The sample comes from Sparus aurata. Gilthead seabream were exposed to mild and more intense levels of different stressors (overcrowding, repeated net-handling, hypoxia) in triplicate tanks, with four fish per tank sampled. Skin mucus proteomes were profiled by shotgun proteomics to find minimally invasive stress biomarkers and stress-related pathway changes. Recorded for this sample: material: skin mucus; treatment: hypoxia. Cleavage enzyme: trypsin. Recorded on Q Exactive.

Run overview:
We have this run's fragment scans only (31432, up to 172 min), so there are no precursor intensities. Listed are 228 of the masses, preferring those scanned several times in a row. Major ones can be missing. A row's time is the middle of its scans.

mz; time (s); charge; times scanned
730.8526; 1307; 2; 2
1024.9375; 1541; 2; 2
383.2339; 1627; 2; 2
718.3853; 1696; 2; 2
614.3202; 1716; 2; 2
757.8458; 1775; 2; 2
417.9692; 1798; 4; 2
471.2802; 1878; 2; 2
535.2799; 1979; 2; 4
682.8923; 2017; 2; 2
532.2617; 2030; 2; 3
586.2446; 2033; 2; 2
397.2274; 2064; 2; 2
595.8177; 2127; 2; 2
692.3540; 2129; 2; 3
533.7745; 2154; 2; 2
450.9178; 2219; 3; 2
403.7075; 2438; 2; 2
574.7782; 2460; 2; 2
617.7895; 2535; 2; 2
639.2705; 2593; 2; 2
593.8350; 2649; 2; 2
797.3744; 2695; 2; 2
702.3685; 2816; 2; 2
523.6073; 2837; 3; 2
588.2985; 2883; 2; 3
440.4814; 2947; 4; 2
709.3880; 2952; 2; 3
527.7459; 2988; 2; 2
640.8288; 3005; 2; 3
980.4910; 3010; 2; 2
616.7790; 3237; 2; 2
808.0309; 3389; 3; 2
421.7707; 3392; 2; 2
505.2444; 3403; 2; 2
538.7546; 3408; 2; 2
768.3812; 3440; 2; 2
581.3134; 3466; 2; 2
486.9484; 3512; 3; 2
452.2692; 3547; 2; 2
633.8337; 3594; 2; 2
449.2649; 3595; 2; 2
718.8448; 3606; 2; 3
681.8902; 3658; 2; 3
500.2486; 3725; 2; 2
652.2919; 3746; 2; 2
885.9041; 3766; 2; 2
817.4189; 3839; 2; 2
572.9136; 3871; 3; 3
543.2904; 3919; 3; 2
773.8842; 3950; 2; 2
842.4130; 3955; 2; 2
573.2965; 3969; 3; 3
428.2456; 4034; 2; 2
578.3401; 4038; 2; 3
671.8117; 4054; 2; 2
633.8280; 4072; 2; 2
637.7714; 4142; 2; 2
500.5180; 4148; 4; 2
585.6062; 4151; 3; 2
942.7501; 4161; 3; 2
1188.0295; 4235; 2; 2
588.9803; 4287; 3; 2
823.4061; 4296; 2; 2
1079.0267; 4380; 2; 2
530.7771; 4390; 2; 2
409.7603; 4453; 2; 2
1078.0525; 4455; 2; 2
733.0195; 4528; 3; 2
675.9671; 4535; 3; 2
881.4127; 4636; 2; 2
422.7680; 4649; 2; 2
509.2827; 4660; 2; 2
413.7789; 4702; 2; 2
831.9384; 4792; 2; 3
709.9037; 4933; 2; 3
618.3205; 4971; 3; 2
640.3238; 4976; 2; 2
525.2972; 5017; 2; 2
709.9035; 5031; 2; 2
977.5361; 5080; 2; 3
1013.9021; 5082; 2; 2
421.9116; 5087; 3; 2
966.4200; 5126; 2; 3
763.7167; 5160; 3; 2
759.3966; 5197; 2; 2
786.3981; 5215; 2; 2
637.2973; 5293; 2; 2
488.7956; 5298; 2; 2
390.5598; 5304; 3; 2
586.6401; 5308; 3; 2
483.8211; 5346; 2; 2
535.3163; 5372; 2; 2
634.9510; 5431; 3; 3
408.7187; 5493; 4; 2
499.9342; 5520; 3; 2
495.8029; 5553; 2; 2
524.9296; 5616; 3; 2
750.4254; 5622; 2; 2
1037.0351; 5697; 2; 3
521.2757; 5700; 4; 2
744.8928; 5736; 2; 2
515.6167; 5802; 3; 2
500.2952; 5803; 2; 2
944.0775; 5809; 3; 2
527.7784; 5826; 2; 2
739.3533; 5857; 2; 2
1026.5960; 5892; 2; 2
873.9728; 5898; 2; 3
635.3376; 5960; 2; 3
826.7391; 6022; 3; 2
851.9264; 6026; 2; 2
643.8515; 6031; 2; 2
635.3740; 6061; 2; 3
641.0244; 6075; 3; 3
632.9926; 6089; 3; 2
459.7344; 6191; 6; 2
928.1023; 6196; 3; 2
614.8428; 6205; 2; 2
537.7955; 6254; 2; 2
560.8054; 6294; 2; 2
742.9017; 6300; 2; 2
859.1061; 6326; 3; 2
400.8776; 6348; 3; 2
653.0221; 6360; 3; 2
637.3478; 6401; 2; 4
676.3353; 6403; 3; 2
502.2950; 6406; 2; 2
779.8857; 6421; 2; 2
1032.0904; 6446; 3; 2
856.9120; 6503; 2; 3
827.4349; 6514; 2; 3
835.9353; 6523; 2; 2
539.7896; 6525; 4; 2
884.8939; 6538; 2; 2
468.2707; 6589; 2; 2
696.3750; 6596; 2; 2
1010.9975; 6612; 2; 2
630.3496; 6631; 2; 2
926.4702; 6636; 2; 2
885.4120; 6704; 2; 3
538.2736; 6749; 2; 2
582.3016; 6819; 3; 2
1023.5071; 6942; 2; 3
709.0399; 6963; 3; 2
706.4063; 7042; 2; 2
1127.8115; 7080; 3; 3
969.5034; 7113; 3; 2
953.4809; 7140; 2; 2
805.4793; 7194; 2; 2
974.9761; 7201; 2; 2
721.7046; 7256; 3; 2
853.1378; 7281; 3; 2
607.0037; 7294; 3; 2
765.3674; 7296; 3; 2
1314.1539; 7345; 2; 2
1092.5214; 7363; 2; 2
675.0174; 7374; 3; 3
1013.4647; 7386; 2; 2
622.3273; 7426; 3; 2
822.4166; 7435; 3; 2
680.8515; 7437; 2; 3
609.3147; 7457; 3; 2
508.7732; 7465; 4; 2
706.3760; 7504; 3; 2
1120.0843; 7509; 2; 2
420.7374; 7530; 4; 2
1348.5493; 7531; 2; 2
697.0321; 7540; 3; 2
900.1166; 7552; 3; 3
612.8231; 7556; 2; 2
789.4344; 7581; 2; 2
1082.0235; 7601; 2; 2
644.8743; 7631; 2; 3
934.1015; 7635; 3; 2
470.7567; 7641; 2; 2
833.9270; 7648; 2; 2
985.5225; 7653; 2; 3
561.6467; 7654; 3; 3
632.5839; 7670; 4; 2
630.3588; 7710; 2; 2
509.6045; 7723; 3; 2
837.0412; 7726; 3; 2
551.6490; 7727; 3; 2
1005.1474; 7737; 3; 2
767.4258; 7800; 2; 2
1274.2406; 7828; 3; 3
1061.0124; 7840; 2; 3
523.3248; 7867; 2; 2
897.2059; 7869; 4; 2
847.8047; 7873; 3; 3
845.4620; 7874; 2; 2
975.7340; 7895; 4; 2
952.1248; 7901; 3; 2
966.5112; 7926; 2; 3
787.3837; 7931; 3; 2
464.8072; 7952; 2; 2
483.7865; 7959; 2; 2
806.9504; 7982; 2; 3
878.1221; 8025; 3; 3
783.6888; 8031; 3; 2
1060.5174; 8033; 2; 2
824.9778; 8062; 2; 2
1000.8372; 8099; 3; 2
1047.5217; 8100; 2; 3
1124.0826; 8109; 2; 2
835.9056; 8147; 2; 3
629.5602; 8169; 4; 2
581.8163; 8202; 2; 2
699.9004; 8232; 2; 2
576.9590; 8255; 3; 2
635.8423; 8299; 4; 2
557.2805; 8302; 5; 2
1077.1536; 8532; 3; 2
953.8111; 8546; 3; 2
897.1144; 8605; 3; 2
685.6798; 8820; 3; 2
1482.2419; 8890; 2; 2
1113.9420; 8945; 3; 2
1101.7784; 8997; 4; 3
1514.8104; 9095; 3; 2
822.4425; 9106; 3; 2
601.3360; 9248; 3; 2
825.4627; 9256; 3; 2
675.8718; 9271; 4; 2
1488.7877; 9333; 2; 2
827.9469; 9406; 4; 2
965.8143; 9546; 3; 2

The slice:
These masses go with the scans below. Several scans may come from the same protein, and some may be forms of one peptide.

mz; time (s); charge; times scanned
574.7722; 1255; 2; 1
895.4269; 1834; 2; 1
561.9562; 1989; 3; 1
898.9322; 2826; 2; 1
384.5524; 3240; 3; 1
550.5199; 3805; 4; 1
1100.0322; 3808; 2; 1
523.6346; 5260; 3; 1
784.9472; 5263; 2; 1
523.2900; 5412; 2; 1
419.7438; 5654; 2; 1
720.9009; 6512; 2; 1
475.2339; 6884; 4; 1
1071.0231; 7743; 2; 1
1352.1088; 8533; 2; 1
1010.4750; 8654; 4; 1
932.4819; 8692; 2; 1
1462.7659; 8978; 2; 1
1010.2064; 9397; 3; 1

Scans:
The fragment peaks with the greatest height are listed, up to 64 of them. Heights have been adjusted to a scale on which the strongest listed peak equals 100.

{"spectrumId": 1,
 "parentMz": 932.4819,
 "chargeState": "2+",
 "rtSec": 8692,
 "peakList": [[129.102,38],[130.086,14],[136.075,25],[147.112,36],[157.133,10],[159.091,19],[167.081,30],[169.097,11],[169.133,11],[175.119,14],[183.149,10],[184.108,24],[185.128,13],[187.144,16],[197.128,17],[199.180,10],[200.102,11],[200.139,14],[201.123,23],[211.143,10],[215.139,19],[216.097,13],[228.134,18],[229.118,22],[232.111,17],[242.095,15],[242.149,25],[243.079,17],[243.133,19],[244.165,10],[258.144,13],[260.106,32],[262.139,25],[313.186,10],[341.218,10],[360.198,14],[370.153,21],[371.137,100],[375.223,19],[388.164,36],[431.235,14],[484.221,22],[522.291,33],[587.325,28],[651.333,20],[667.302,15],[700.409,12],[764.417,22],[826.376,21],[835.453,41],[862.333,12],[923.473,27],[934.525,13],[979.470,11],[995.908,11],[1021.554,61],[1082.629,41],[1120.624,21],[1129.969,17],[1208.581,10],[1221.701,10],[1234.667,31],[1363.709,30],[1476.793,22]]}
Peak identities: b3-NH3 = 371.137; y9 = 1021.554; y7 = 835.453; y1-H2O = 129.102; y1 = 147.112; b3 = 388.164; y4 = 522.291; b2 = 260.106; y11 = 1234.667; y12 = 1363.709; precursor-H2O++ = 923.473; internal QL = 242.149; y2 = 262.139; internal LD-CO = 201.123; y13 = 1476.793; y6 = 764.417; internal LD = 229.118; b4-NH3 = 484.221; y10 = 1120.624; b3-H2O = 370.153; b7-NH3 = 826.376; y5 = 651.333; internal LE = 243.133; y3 = 375.223; internal LE-CO = 215.139; b2-NH3 = 243.079; a2 = 232.111; b2-H2O = 242.095; y1-NH3 = 130.086; internal AL = 185.128; internal SVA = 258.144; y8 = 934.525; internal AL-CO = 157.133
Best match: QMQLENVSVALEFLDK (prob. 99%)

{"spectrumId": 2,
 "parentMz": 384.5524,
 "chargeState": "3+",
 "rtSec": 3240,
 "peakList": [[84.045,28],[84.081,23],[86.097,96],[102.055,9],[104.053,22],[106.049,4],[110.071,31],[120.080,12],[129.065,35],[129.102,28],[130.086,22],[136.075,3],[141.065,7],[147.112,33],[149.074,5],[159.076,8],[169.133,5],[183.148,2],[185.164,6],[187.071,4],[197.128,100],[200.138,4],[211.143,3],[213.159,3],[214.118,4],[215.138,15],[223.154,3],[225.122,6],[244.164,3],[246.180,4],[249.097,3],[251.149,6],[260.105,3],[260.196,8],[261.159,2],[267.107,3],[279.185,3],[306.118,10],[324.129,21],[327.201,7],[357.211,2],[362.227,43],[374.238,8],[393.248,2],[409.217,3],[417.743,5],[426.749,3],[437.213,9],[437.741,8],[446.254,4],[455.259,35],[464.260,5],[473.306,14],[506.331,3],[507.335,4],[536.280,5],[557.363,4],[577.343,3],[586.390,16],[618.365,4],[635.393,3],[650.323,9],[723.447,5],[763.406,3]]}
Peak identities: imm. L/I = 86.097; y6++ = 362.227; y8++ = 455.259; y1 = 147.112; imm. H = 110.071; y1-H2O = 129.102; imm. E-H2O = 84.045; imm. K-NH3 = 84.081; y1-NH3 = 130.086; internal GEH = 324.129; y5 = 586.390; a2 = 215.138; y4 = 473.306; internal GEH-H2O = 306.118; internal IGEH = 437.213; a1 = 102.055; internal GE-CO = 159.076; y3 = 374.238; y2 = 260.196; internal LVN = 327.201; internal HL = 251.149; b2-H2O = 225.122; internal LV-CO = 185.164; y6 = 723.447; internal HLVN = 464.260; y7-H2O++ = 417.743; internal VN = 214.118; internal GE = 187.071; y8-H2O++ = 446.254; internal HL-CO = 223.154; internal EH-H2O = 249.097; internal LV = 213.159; y7++ = 426.749; internal EH = 267.107; y3-NH3 = 357.211
Best match: EIGEHLVNIK (prob. 99%)

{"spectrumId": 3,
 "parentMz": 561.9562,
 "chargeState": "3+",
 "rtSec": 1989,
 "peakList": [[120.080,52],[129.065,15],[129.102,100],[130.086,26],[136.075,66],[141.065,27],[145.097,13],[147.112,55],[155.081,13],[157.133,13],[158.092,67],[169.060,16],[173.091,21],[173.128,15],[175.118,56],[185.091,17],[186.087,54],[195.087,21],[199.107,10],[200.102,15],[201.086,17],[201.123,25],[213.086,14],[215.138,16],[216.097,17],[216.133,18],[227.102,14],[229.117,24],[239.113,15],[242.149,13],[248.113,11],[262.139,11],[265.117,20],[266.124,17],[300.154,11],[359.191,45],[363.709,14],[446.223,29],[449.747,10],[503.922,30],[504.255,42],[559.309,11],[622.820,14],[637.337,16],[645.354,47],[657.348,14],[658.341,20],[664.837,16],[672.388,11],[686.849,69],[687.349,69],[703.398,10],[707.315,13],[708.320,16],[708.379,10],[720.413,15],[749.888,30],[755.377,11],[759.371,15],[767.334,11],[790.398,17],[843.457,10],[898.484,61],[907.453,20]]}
Peak identities: y1-H2O = 129.102; a2 = 158.092; y8 = 898.484; y1 = 147.112; b2 = 186.087; y3 = 359.191; y14++ = 749.888; y4 = 446.223; y1-NH3 = 130.086; b2-NH3 = 169.060; y12++ = 657.348; y2 = 262.139; y5 = 559.309; y6 = 672.388; y8++ = 449.747
Best match: NAGQEASKPELLSPDK (prob. 99%)

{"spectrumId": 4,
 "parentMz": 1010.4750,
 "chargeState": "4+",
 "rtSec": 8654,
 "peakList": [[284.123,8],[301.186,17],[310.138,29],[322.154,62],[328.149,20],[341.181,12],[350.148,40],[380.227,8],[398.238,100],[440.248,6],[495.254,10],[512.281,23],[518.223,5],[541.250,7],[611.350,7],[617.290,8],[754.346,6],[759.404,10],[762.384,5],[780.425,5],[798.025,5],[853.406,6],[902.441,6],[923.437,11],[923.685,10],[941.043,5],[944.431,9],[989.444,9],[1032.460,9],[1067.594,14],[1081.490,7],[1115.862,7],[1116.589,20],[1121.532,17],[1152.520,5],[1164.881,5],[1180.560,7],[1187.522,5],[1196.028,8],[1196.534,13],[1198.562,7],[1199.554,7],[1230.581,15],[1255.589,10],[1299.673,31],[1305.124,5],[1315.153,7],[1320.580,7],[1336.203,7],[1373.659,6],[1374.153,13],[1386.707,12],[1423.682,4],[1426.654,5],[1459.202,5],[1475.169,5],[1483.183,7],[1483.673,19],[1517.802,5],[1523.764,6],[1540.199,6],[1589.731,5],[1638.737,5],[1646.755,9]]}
Peak identities: y4 = 398.238; a2 = 322.154; b2 = 350.148; y12 = 1299.673; internal PTE-H2O = 310.138; y5 = 512.281; internal PTE = 328.149; y3 = 301.186; y30+++ = 1121.532; y33+++ = 1230.581; y24++ M+1 = 1374.153; y13 = 1386.707; y22++ = 1255.589; y5-NH3 = 495.254; internal PGEYAV = 617.290; y4-H2O = 380.227; internal EPG = 284.123; y6 = 611.350; y24++ = 1373.659; y14 = 1523.764; internal PGEYA = 518.223; y14++ = 762.384; y23++ = 1305.124
Best match: YWPTEPGEYAVHVLC[Carbamidomethyl]NNEDIQHSPFMAEIVNPPGK (prob. 90%)

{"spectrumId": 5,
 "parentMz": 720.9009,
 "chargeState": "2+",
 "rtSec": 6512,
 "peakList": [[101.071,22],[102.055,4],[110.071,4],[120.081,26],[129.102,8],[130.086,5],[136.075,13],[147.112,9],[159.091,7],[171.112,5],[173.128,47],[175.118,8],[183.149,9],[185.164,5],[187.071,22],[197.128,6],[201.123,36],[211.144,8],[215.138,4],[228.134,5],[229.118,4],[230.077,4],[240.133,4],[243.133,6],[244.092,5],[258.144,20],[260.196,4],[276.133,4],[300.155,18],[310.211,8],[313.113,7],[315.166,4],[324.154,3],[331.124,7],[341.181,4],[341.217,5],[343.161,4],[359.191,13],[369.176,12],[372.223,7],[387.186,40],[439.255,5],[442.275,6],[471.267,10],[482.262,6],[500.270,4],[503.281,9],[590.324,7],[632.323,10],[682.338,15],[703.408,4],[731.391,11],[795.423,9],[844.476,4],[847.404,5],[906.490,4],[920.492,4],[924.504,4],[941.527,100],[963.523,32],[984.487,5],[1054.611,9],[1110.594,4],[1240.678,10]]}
Peak identities: y8 = 941.527; a2 = 173.128; b4 = 387.186; b2 = 201.123; internal GE = 187.071; b3 = 258.144; internal LGE = 300.155; internal PIVENE = 682.338; a4 = 359.191; b4-H2O = 369.176; y6 = 731.391; y8++ = 471.267; y11 = 1240.678; y5 = 632.323; y4 = 503.281; y9 = 1054.611; y1 = 147.112; internal IP-CO = 183.149; internal IP = 211.144; internal PIV = 310.211; y1-H2O = 129.102; internal EI = 243.133; b5-H2O = 482.262; internal EN = 244.092; internal PIVE = 439.255; y1-NH3 = 130.086; internal LG = 171.112; internal VEN = 343.161; internal EI-CO = 215.138; y7 = 844.476; imm. E = 102.055; b5 = 500.270; y2 = 260.196; y8-NH3 = 924.504; b3-H2O = 240.133; internal VE = 229.118
Best match: SLGEIPIVENEIK (prob. 99%)

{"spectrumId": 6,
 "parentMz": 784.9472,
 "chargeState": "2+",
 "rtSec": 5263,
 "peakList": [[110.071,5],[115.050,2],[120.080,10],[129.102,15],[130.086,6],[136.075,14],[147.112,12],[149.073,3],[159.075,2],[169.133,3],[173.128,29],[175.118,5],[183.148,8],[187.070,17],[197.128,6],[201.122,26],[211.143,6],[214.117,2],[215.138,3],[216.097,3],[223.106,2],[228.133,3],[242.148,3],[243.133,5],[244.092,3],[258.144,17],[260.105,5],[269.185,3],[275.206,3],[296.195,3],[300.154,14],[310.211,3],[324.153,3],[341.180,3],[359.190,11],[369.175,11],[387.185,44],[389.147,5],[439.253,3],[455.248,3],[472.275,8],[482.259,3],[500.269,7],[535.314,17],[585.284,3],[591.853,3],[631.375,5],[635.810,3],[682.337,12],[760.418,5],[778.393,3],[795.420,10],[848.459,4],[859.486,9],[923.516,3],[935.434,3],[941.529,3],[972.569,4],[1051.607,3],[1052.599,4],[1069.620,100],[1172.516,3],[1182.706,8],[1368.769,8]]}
Against scan 5, this peptide measures about 128.09 Da heavier. The peaks in common include that scan's b2, b3, b4, b5 and y1. Shifted by that mass: scan 5's y4 to 631.375 (y5 here), y5 to 760.418 (y6 here), y6 to 859.486 (y7 here), y7 to 972.569 (y8 here), y8 to 1069.620 (y9 here).
Peak identities: y9 = 1069.620; b4 = 387.185; a2 = 173.128; b2 = 201.122; b3 = 258.144; internal GE = 187.070; y9++ = 535.314; y1-H2O = 129.102; internal LGE = 300.154; internal PIVENE = 682.337; y1 = 147.112; a4 = 359.190; b4-H2O = 369.175; y7 = 859.486; a5 = 472.275; internal IP-CO = 183.148; y12 = 1368.769; y10 = 1182.706; b5 = 500.269; internal IP = 211.143; y1-NH3 = 130.086; y6 = 760.418; y5 = 631.375; internal EI = 243.133; y8 = 972.569; y9-NH3 = 1052.599; internal EI-CO = 215.138; y2 = 275.206; internal PIVE = 439.253; b5-H2O = 482.259; internal EN = 244.092; internal EN-CO = 216.097; y9-H2O = 1051.607; y10++ = 591.853; internal PIV = 310.211; internal GE-CO = 159.075
Best match: SLGEIPIVENEIKK (prob. 99%)

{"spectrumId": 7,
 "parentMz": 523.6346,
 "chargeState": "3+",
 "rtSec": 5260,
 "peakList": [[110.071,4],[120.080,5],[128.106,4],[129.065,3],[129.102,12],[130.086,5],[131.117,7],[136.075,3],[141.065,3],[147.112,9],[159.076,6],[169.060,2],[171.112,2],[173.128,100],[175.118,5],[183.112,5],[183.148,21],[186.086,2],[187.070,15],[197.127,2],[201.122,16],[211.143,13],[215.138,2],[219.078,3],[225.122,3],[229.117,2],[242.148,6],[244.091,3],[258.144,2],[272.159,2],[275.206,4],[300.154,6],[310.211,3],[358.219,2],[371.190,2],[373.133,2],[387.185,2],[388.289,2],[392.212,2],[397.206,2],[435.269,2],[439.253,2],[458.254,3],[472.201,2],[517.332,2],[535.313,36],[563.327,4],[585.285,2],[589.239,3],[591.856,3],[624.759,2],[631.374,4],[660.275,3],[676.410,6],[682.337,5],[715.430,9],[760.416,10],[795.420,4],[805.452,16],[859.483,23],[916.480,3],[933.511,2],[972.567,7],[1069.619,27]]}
The same neutral mass as scan 6, at another charge and at about the same time. The peaks in common include scan 6's y2, y5, y6, y7, y8, y9, y9++ and y10++.
Peak identities: a2 = 173.128; y9++ = 535.313; y9 = 1069.619; y7 = 859.483; internal IP-CO = 183.148; b2 = 201.122; internal GE = 187.070; internal IP = 211.143; y1-H2O = 129.102; y6 = 760.416; y1 = 147.112; y8 = 972.567; internal LGE = 300.154; internal GE-CO = 159.076; y1-NH3 = 130.086; b2-H2O = 183.112; internal PIVENE = 682.337; y2 = 275.206; y5 = 631.374; internal PIV = 310.211; y10++ = 591.856; internal EN = 244.091; b3 = 258.144; internal ENE = 373.133; internal PIVE = 439.253; internal GEIP = 397.206; b4 = 387.185; internal VENE = 472.201; y3 = 388.289; y4 = 517.332; internal GE-H2O = 169.060; internal LG = 171.112; internal VE = 229.117
Best match: SLGEIPIVENEIKK (prob. 99%)

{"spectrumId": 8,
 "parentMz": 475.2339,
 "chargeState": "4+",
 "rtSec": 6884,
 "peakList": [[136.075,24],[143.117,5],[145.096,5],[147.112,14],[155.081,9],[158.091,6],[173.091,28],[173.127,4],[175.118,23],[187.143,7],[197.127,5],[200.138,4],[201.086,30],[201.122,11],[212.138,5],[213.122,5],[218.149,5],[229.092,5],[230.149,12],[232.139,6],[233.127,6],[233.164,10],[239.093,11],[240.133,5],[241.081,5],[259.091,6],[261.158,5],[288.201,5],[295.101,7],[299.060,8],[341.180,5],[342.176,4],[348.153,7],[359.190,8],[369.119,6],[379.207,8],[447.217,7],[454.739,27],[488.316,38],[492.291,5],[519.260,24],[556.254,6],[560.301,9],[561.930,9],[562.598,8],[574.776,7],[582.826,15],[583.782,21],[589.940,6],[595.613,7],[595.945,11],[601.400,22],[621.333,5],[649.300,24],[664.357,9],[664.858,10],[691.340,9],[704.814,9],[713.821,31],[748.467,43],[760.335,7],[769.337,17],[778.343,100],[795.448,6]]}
Peak identities: y12++ = 778.343; y11++ = 713.821; y7++ = 454.739; y10++ = 649.300; y8++ = 519.260; y1 = 175.118; y9++ = 583.782; y12-H2O++ = 769.337; internal TK = 230.149; y14+++ M+1 = 595.945; internal IF-CO = 233.164; y13+++ = 561.930; y11-H2O++ = 704.814; internal TKE = 359.190; y3 = 379.207; a2 = 187.143; y9-H2O++ = 574.776; y14+++ = 595.613; y2 = 232.139; y1-NH3 = 158.091; internal EE = 259.091; internal IF = 261.158; b2-H2O = 197.127; y4 = 492.291; internal TKE-H2O = 341.180; internal TK-H2O = 212.138; internal EE-H2O = 241.081; y5 = 621.333
Best match: ITKEEMEEMREIFGR (prob. 99%)
Probable second peptide in the scan: AEFLSLLR, 2+, precursor 474.78. Ions: b2 = 201.086; y2 = 288.201; b3 = 348.153; y4 = 488.316; y5 = 601.400; y6 = 748.467

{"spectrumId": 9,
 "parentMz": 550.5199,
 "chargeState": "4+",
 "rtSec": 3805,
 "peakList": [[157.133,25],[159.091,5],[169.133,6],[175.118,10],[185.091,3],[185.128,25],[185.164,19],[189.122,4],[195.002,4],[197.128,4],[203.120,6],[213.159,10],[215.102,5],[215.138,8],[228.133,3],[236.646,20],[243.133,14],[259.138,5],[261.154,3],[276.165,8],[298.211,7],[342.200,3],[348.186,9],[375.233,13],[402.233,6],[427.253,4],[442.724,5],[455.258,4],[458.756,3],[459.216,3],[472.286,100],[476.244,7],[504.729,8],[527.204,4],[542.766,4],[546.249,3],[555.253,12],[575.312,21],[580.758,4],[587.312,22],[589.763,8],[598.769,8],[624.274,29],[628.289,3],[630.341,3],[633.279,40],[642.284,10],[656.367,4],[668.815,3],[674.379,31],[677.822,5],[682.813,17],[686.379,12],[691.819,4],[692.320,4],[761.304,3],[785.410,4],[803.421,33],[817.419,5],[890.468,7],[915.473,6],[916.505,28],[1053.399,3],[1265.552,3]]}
Peak identities: y4 = 472.286; b12-H2O++ = 633.279; y5 = 587.312; y4++ = 236.646; a2 = 185.164; b13-H2O++ = 682.813; y3 = 375.233; b10++ = 555.253; y6 = 686.379; b12++ = 642.284; y1 = 175.118; b2 = 213.159; b11++ = 598.769; b11-H2O++ = 589.763; y2 = 276.165; b9++ = 504.729; internal PV-CO = 169.133; internal VD = 215.102; y2-NH3 = 259.138; y7 = 817.419; y4-NH3 = 455.258; internal PV = 197.128; b13++ M+1 = 692.320; b13++ = 691.819; y4-NH3++ = 228.133; b12-H2O = 1265.552; b10-H2O++ = 546.249
Best match: LVSSHSMHETSSVMVDPVTR (prob. 99%)
Probable second peptide in the scan: ALLEVVQSGGK, 2+, precursor 550.82. Ions: b2 = 185.128; y3 = 261.154; b3 = 298.211; y4 = 348.186; b4 = 427.253; y5 = 476.244; y6 = 575.312; y7 = 674.379; y8 = 803.421; y9 = 916.505

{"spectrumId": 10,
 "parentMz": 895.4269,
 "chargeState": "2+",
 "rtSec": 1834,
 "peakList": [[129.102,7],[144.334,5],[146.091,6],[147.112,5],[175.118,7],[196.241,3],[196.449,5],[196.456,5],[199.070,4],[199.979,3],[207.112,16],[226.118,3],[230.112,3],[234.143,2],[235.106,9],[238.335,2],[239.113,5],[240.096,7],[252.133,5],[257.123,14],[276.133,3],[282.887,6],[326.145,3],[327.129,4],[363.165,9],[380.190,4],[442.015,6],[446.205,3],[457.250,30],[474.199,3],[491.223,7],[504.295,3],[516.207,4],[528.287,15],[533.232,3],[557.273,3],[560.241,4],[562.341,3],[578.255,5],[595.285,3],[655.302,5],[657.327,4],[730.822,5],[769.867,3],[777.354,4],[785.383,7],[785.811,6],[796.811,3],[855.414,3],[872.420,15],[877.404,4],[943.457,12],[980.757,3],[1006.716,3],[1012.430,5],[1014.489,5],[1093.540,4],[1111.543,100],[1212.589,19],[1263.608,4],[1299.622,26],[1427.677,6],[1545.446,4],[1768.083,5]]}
Peak identities: y11 = 1111.543; y4 = 457.250; y13 = 1299.622; y12 = 1212.589; a2 = 207.112; y5 = 528.287; y8 = 872.420; internal QQ = 257.123; y9 = 943.457; b3 = 363.165; b2 = 235.106; y1 = 175.118; y7 = 785.383; b4 = 491.223; y14 = 1427.677; y10 = 1014.489; b5 = 578.255; b5-H2O = 560.241; y11-H2O = 1093.540; y6 = 657.327; internal FQ = 276.133; y15-NH3++ = 769.867; b4-NH3 = 474.199; internal AAS = 230.112; internal APG = 226.118
Best match: SFQQSTPAASQEAPGQR (prob. 99%)

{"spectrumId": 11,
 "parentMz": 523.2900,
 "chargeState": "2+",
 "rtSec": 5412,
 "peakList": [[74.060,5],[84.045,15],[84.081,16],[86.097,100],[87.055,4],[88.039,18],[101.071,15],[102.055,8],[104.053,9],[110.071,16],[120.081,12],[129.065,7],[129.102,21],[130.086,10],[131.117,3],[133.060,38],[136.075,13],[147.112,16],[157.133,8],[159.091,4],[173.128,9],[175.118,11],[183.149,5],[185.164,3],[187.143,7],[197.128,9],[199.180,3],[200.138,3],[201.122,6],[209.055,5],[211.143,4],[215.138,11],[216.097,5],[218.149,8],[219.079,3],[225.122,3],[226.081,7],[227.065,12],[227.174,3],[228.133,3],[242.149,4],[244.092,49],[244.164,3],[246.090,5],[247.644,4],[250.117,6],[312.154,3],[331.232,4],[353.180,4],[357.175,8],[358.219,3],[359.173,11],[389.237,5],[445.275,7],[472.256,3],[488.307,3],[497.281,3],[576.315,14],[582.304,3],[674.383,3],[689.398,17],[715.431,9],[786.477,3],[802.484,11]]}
Peak identities: imm. L/I = 86.097; b2 = 244.092; y1-H2O = 129.102; a1 = 88.039; y6 = 689.398; y1 = 147.112; imm. K-NH3 = 84.081; imm. Q = 101.071; imm. Q-NH3 = 84.045; y5 = 576.315; b2-NH3 = 227.065; y7 = 802.484; internal LMN = 359.173; y1-NH3 = 130.086; imm. M = 104.053; b3 = 357.175; y2 = 218.149; y4 = 445.275; b2-H2O = 226.081; y2-NH3 = 201.122; internal MN = 246.090; a2 = 216.097; y3 = 331.232; imm. N = 87.055; internal QL = 242.149; internal LL = 227.174; internal LLMN = 472.256; y2-H2O = 200.138; internal NL = 228.133; internal LL-CO = 199.180
Best match: DQLLMNLAK (prob. 99%)

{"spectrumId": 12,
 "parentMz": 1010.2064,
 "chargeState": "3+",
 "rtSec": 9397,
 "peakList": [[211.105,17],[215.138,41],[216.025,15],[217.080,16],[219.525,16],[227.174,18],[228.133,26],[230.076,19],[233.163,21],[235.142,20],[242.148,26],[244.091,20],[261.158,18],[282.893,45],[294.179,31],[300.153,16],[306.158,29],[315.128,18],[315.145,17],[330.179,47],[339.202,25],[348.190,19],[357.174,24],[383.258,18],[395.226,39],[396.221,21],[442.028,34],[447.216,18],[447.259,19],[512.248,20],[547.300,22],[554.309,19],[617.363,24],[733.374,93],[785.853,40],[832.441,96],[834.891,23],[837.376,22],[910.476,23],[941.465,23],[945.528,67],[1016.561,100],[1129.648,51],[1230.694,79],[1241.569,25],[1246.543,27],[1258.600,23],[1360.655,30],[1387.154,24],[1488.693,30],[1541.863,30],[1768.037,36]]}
Peak identities: y8 = 1016.561; y6 = 832.441; y5 = 733.374; y10 = 1230.694; y7 = 945.528; y9 = 1129.648; b3-H2O = 330.179; internal TL = 215.138; y13 = 1541.863; y2 = 306.158; internal LN = 228.133; internal QL = 242.148; b6 = 617.363; internal QDL = 357.174; y4 = 547.300; internal QD = 244.091; b3 = 348.190; internal ND = 230.076; b4 = 447.259; internal WQ = 315.145
Best match: FSLVGIGGQDLNDGNPTLTLALVWQLMR (prob. 90%)

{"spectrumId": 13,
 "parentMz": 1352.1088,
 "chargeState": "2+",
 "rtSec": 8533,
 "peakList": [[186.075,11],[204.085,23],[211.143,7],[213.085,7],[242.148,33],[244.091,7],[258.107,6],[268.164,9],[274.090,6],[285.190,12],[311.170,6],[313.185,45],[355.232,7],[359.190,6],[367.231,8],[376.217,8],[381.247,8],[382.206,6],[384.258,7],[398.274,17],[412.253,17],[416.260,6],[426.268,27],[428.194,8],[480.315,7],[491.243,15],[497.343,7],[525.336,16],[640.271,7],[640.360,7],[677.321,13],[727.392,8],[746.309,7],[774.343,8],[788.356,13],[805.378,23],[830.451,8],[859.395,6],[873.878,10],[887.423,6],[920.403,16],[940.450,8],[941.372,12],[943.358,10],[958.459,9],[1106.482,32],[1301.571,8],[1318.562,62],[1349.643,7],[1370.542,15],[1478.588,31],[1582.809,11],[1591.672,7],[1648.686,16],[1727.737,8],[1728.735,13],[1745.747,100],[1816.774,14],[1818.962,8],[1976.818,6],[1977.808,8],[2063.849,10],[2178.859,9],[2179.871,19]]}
Peak identities: y14 = 1745.747; y10 = 1318.562; b4 = 313.185; b3 = 242.148; y8 = 1106.482; y11 = 1478.588; b5 = 426.268; y6 = 805.378; y18 M+1 = 2179.871; a5 = 398.274; b6 = 525.336; y7 = 920.403; y13 = 1648.686; y4 = 491.243; y15 = 1816.774; y5 = 677.321; y14-H2O M+1 = 1728.735; y6-NH3 = 788.356; a4 = 285.190; y17 = 2063.849; b10 = 958.459; y18 = 2178.859; internal PGL = 268.164; y16 M+1 = 1977.808; y14-H2O = 1727.737; b8 = 727.392; internal PGLC[Carbamidomethyl] = 428.194; y3 = 376.217; b10-H2O = 940.450; internal LGAL = 355.232; a6 = 497.343; b7 = 640.360; internal PGLC[Carbamidomethyl]PD = 640.271; internal PD = 213.085; internal DQ = 244.091; y12 = 1591.672; y16 = 1976.818; y3-NH3 = 359.190; b9 = 887.423
Best match: ALGALVDSC[Carbamidomethyl]APGLC[Carbamidomethyl]PDWDQWDQTK (prob. 99%)

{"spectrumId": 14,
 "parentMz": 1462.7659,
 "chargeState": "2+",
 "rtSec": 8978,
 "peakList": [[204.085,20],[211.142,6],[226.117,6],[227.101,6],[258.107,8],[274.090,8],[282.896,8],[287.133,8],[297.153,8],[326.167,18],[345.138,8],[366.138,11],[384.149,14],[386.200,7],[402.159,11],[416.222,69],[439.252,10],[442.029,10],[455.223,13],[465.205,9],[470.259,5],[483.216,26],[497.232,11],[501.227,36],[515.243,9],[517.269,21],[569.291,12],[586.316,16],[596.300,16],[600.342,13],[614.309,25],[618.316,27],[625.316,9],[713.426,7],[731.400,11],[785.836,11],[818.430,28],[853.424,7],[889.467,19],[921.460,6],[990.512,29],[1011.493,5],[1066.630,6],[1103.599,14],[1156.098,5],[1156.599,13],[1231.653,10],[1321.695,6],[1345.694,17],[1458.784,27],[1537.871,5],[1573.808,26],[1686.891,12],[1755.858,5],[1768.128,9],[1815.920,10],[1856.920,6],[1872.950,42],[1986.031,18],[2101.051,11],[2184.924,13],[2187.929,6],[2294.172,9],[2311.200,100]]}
Peak identities: y22 = 2311.200; y4 = 416.222; y18 = 1872.950; b6 = 501.227; y10 = 990.512; y8 = 818.430; y6 = 618.316; y14 = 1458.784; y15 = 1573.808; b6-H2O = 483.216; b7 = 614.309; y5 = 517.269; y9 = 889.467; y19 = 1986.031; internal DIP = 326.167; y13 = 1345.694; a7 = 586.316; b7-H2O = 596.300; y11 = 1103.599; y22++ M+1 = 1156.599; y16 = 1686.891; y7 = 731.400; y20 = 2101.051; internal DIPL = 439.252; y12 = 1231.653; y17 = 1815.920; internal PLDIGE = 625.316; y22-NH3 = 2294.172; b4-H2O = 297.153; internal GSAA = 287.133; internal AAD = 258.107; internal SAAD = 345.138; b5 = 386.200; b3-H2O = 226.117; internal IP = 211.142; b10-H2O = 921.460; y22++ = 1156.098
Best match: VGSAADIPLDIGELDLNQLTASLTTPSGR (prob. 99%)

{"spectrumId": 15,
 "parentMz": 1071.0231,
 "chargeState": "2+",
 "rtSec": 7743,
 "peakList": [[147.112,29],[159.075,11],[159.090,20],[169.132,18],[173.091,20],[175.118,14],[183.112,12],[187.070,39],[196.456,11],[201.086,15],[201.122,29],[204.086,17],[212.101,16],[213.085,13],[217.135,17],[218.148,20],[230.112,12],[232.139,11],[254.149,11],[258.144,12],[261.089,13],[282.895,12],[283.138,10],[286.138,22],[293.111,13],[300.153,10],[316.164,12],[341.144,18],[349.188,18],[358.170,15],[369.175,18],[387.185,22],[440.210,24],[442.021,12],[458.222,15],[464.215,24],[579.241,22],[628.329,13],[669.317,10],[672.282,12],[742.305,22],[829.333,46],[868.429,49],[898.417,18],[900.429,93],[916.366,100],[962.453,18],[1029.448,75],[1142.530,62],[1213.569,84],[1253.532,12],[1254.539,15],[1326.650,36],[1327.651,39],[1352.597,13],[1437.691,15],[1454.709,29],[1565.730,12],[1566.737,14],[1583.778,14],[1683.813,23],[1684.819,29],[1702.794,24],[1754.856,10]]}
Peak identities: y8 = 916.366; y11 = 1213.569; y9 = 1029.448; y10 = 1142.530; y7 = 829.333; y12 M+1 = 1327.651; b2 = 187.070; y12 = 1326.650; y13 = 1454.709; y15 M+1 = 1684.819; y1 = 147.112; y2-NH3 = 201.122; b5-H2O = 440.210; y4 = 464.215; y15 = 1683.813; b4 = 387.185; y5 = 579.241; y6 = 742.305; b3 = 286.138; y2 = 218.148; internal TA = 173.091; b4-H2O = 369.175; y3 = 349.188; internal TQ-H2O = 212.101; y13-NH3 = 1437.691; internal TQQ = 358.170; b5 = 458.222; y14-NH3 M+1 = 1566.737; y14-NH3 = 1565.730; internal TQ = 230.112; a3 = 258.144; a2 = 159.075; y16 = 1754.856; b7-H2O = 669.317
Best match: GEVTATQQLALLSSYDDMAK (prob. 99%)

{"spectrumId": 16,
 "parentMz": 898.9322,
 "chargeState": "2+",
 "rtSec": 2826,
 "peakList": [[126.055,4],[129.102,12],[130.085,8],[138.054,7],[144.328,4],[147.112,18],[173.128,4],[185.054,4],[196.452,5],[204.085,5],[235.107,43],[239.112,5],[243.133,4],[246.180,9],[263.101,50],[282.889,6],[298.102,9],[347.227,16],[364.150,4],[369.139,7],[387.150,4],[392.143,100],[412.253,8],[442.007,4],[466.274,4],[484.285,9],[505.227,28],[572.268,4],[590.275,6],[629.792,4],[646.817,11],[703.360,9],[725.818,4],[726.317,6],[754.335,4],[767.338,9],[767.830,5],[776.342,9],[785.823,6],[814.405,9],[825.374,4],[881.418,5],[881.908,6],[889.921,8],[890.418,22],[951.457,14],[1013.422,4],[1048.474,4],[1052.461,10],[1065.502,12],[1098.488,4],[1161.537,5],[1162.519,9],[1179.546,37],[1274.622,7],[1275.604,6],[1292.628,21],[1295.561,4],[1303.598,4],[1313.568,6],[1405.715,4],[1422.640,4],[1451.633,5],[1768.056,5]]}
Peak identities: b3 = 392.143; b2 = 263.101; a2 = 235.107; y10 = 1179.546; b4 = 505.227; precursor-NH3++ = 890.418; y11 = 1292.628; y1 = 147.112; y3 = 347.227; y8 = 951.457; y1-H2O = 129.102; y9 = 1065.502; y11++ = 646.817; b13-H2O++ = 767.338; b13++ = 776.342; y12++ = 703.360; y2 = 246.180; y7 = 814.405; y10-NH3 = 1162.519; y4 = 484.285; precursor-H2O++ = 889.921; y1-NH3 = 130.085; y11-H2O = 1274.622; b11 = 1313.568; y11-NH3 = 1275.604; y10++ = 590.275; b12++ M+1 = 726.317; y10-H2O = 1161.537; b13-NH3++ = 767.830; internal TH = 239.112; b11-H2O = 1295.561; internal EI = 243.133; b12++ = 725.818; y4-H2O = 466.274; y9-NH3 = 1048.474; b9 = 1098.488; y12 = 1405.715; a3 = 364.150
Best match: DFEIINNHDNTHTVK (prob. 99%)

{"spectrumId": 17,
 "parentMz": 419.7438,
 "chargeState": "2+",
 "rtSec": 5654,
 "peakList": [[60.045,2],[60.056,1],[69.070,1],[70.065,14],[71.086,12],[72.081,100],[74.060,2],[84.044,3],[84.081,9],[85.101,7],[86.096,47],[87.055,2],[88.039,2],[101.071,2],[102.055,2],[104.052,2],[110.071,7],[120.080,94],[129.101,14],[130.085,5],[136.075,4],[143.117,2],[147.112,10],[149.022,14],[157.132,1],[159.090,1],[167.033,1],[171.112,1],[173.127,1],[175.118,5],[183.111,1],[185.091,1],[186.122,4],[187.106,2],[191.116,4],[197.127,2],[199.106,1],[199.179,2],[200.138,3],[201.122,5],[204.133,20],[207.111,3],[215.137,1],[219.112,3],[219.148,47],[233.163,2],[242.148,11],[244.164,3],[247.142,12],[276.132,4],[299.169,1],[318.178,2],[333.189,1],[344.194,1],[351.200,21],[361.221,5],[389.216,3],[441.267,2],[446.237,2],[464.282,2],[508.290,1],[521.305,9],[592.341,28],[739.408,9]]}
Peak identities: imm. V = 72.081; imm. F = 120.080; a2 = 219.148; imm. L/I = 86.096; y6 = 592.341; y3 = 351.200; y2 = 204.133; y1-H2O = 129.101; b2 = 247.142; internal AGL = 242.148; y1 = 147.112; imm. K-NH3 = 84.081; y5 = 521.305; y7 = 739.408; y1-NH3 = 130.085; y2-H2O = 186.122; internal FA-CO = 191.116; internal FAG = 276.132; internal FAGL = 389.216; internal FA = 219.112; y4 = 464.282; internal GL-CO = 143.117; b3 = 318.178; y2-NH3 = 187.106; internal GL = 171.112; y3-H2O = 333.189
Best match: VFAGLFGK (prob. 99%)

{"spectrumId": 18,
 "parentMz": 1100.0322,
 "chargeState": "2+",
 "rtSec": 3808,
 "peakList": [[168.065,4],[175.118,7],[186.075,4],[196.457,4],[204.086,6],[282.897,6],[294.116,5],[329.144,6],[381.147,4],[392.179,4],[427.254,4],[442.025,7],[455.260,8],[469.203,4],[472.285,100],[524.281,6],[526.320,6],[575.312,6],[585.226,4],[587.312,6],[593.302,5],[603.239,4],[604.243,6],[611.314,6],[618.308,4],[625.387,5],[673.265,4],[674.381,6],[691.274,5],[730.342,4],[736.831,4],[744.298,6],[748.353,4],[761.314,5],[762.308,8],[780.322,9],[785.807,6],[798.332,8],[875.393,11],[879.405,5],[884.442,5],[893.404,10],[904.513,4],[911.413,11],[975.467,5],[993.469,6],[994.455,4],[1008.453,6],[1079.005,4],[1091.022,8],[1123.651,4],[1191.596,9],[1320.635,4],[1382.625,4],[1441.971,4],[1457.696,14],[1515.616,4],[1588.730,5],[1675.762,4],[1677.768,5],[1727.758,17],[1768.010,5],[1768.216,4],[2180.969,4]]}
Same neutral mass as scan 9, at another charge and at about the same time. The peaks in common include that scan's y1, y4 and y5.
Peak identities: y4 = 472.285; b16 = 1727.758; y13 = 1457.696; y11 = 1191.596; precursor-H2O++ = 1091.022; y4-NH3 = 455.260; y1 = 175.118; y5 = 587.312; b9 = 1008.453; b5 = 524.281; b6 = 611.314; y14 = 1588.730; b8 = 879.405; b6-H2O = 593.302; y12 = 1320.635; b13 = 1382.625; y15 = 1675.762
Best match: LVSSHSMHETSSVMVDPVTR (prob. 90%)

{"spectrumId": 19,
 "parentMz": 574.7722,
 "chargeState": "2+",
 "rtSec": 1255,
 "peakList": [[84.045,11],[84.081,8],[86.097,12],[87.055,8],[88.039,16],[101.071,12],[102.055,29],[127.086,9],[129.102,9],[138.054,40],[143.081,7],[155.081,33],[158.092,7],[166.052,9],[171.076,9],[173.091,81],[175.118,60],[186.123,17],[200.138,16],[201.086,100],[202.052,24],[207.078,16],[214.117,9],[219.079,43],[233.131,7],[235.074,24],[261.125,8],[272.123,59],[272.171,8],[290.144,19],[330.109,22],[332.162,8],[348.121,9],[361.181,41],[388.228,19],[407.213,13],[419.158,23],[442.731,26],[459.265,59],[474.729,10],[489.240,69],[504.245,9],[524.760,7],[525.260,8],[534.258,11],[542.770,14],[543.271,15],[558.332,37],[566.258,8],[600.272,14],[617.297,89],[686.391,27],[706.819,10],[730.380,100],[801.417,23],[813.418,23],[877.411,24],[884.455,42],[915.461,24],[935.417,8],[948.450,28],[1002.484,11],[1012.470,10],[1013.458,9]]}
Peak identities: y6 = 730.380; b2 = 201.086; y5 = 617.297; a2 = 173.091; y4 = 489.240; y1 = 175.118; b3 = 272.123; internal AM[Oxidation] = 219.079; y8-CH4SO = 884.455; y3 = 361.181; imm. E = 102.055; y8 = 948.450; y8-CH4SO++ = 442.731; y7 = 877.411; b4 = 419.158; y7-CH4SO = 813.418; internal EAM[Oxidation]-H2O = 330.109; y2 = 290.144; imm. D = 88.039; precursor-CH4SO++ M+1 = 543.271; precursor-CH4SO++ = 542.770; y5-NH3 = 600.272; imm. Q = 101.071; imm. L/I = 86.097; imm. E-H2O = 84.045; y8++ = 474.729; internal EAM[Oxidation] = 348.121; precursor-NH3++ = 566.258; internal M[Oxidation]L = 261.125; internal AM[Oxidation]L = 332.162; internal M[Oxidation]L-CO = 233.131; y1-NH3 = 158.092
Best match: AEAM[Oxidation]LQQADR (prob. 99%)

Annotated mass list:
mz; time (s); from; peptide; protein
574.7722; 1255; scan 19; AEAM[Oxidation]LQQADR; PLS3
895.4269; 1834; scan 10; SFQQSTPAASQEAPGQR; TSC2
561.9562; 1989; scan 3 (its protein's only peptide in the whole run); NAGQEASKPELLSPDK; IBA57 (rests on one peptide)
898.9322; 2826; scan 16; DFEIINNHDNTHTVK; flna
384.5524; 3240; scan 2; EIGEHLVNIK; flna
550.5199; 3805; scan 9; LVSSHSMHETSSVMVDPVTR; flna
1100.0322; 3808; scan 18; LVSSHSMHETSSVMVDPVTR; flna
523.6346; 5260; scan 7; SLGEIPIVENEIKK; COPB1
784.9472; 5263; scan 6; SLGEIPIVENEIKK; COPB1
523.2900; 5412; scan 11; DQLLMNLAK; CRYL1
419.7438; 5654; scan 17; VFAGLFGK; GUK1
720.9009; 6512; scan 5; SLGEIPIVENEIK; COPB1
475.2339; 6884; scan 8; ITKEEMEEMREIFGR; PLS3
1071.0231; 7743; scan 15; GEVTATQQLALLSSYDDMAK; CRYL1
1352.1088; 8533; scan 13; ALGALVDSC[Carbamidomethyl]APGLC[Carbamidomethyl]PDWDQWDQTK; flna
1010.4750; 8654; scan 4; YWPTEPGEYAVHVLC[Carbamidomethyl]NNEDIQHSPFMAEIVNPPGK; flna
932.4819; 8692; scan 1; QMQLENVSVALEFLDK; flna
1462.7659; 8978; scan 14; VGSAADIPLDIGELDLNQLTASLTTPSGR; flna
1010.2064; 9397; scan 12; FSLVGIGGQDLNDGNPTLTLALVWQLMR; PLS3

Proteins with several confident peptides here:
- Scans 1, 2, 4, 9, 13, 14, 16 and 18: 7 peptides of Filamin A (flna, A0A671TL89). These scans cover residues 100-115, 197-220, 636-670, 924-938, 1882-1910, 1932-1941 and 2438-2457 of its 2561 residues.
- Scans 5, 6 and 7: 2 peptides of Coatomer subunit beta (COPB1, A0A671UWT9). These scans cover residues 482-495 of its 953 residues.
- Scans 8, 12 and 19: 3 peptides of Plastin-3 (PLS3, A0A671X3K8). These scans cover residues 9-23, 333-342 and 472-499 of its 627 residues.
- Scans 11 and 15: 2 peptides of Crystallin, lambda 1 (CRYL1, A0A671UE50). These scans cover residues 64-83 and 304-312 of its 317 residues.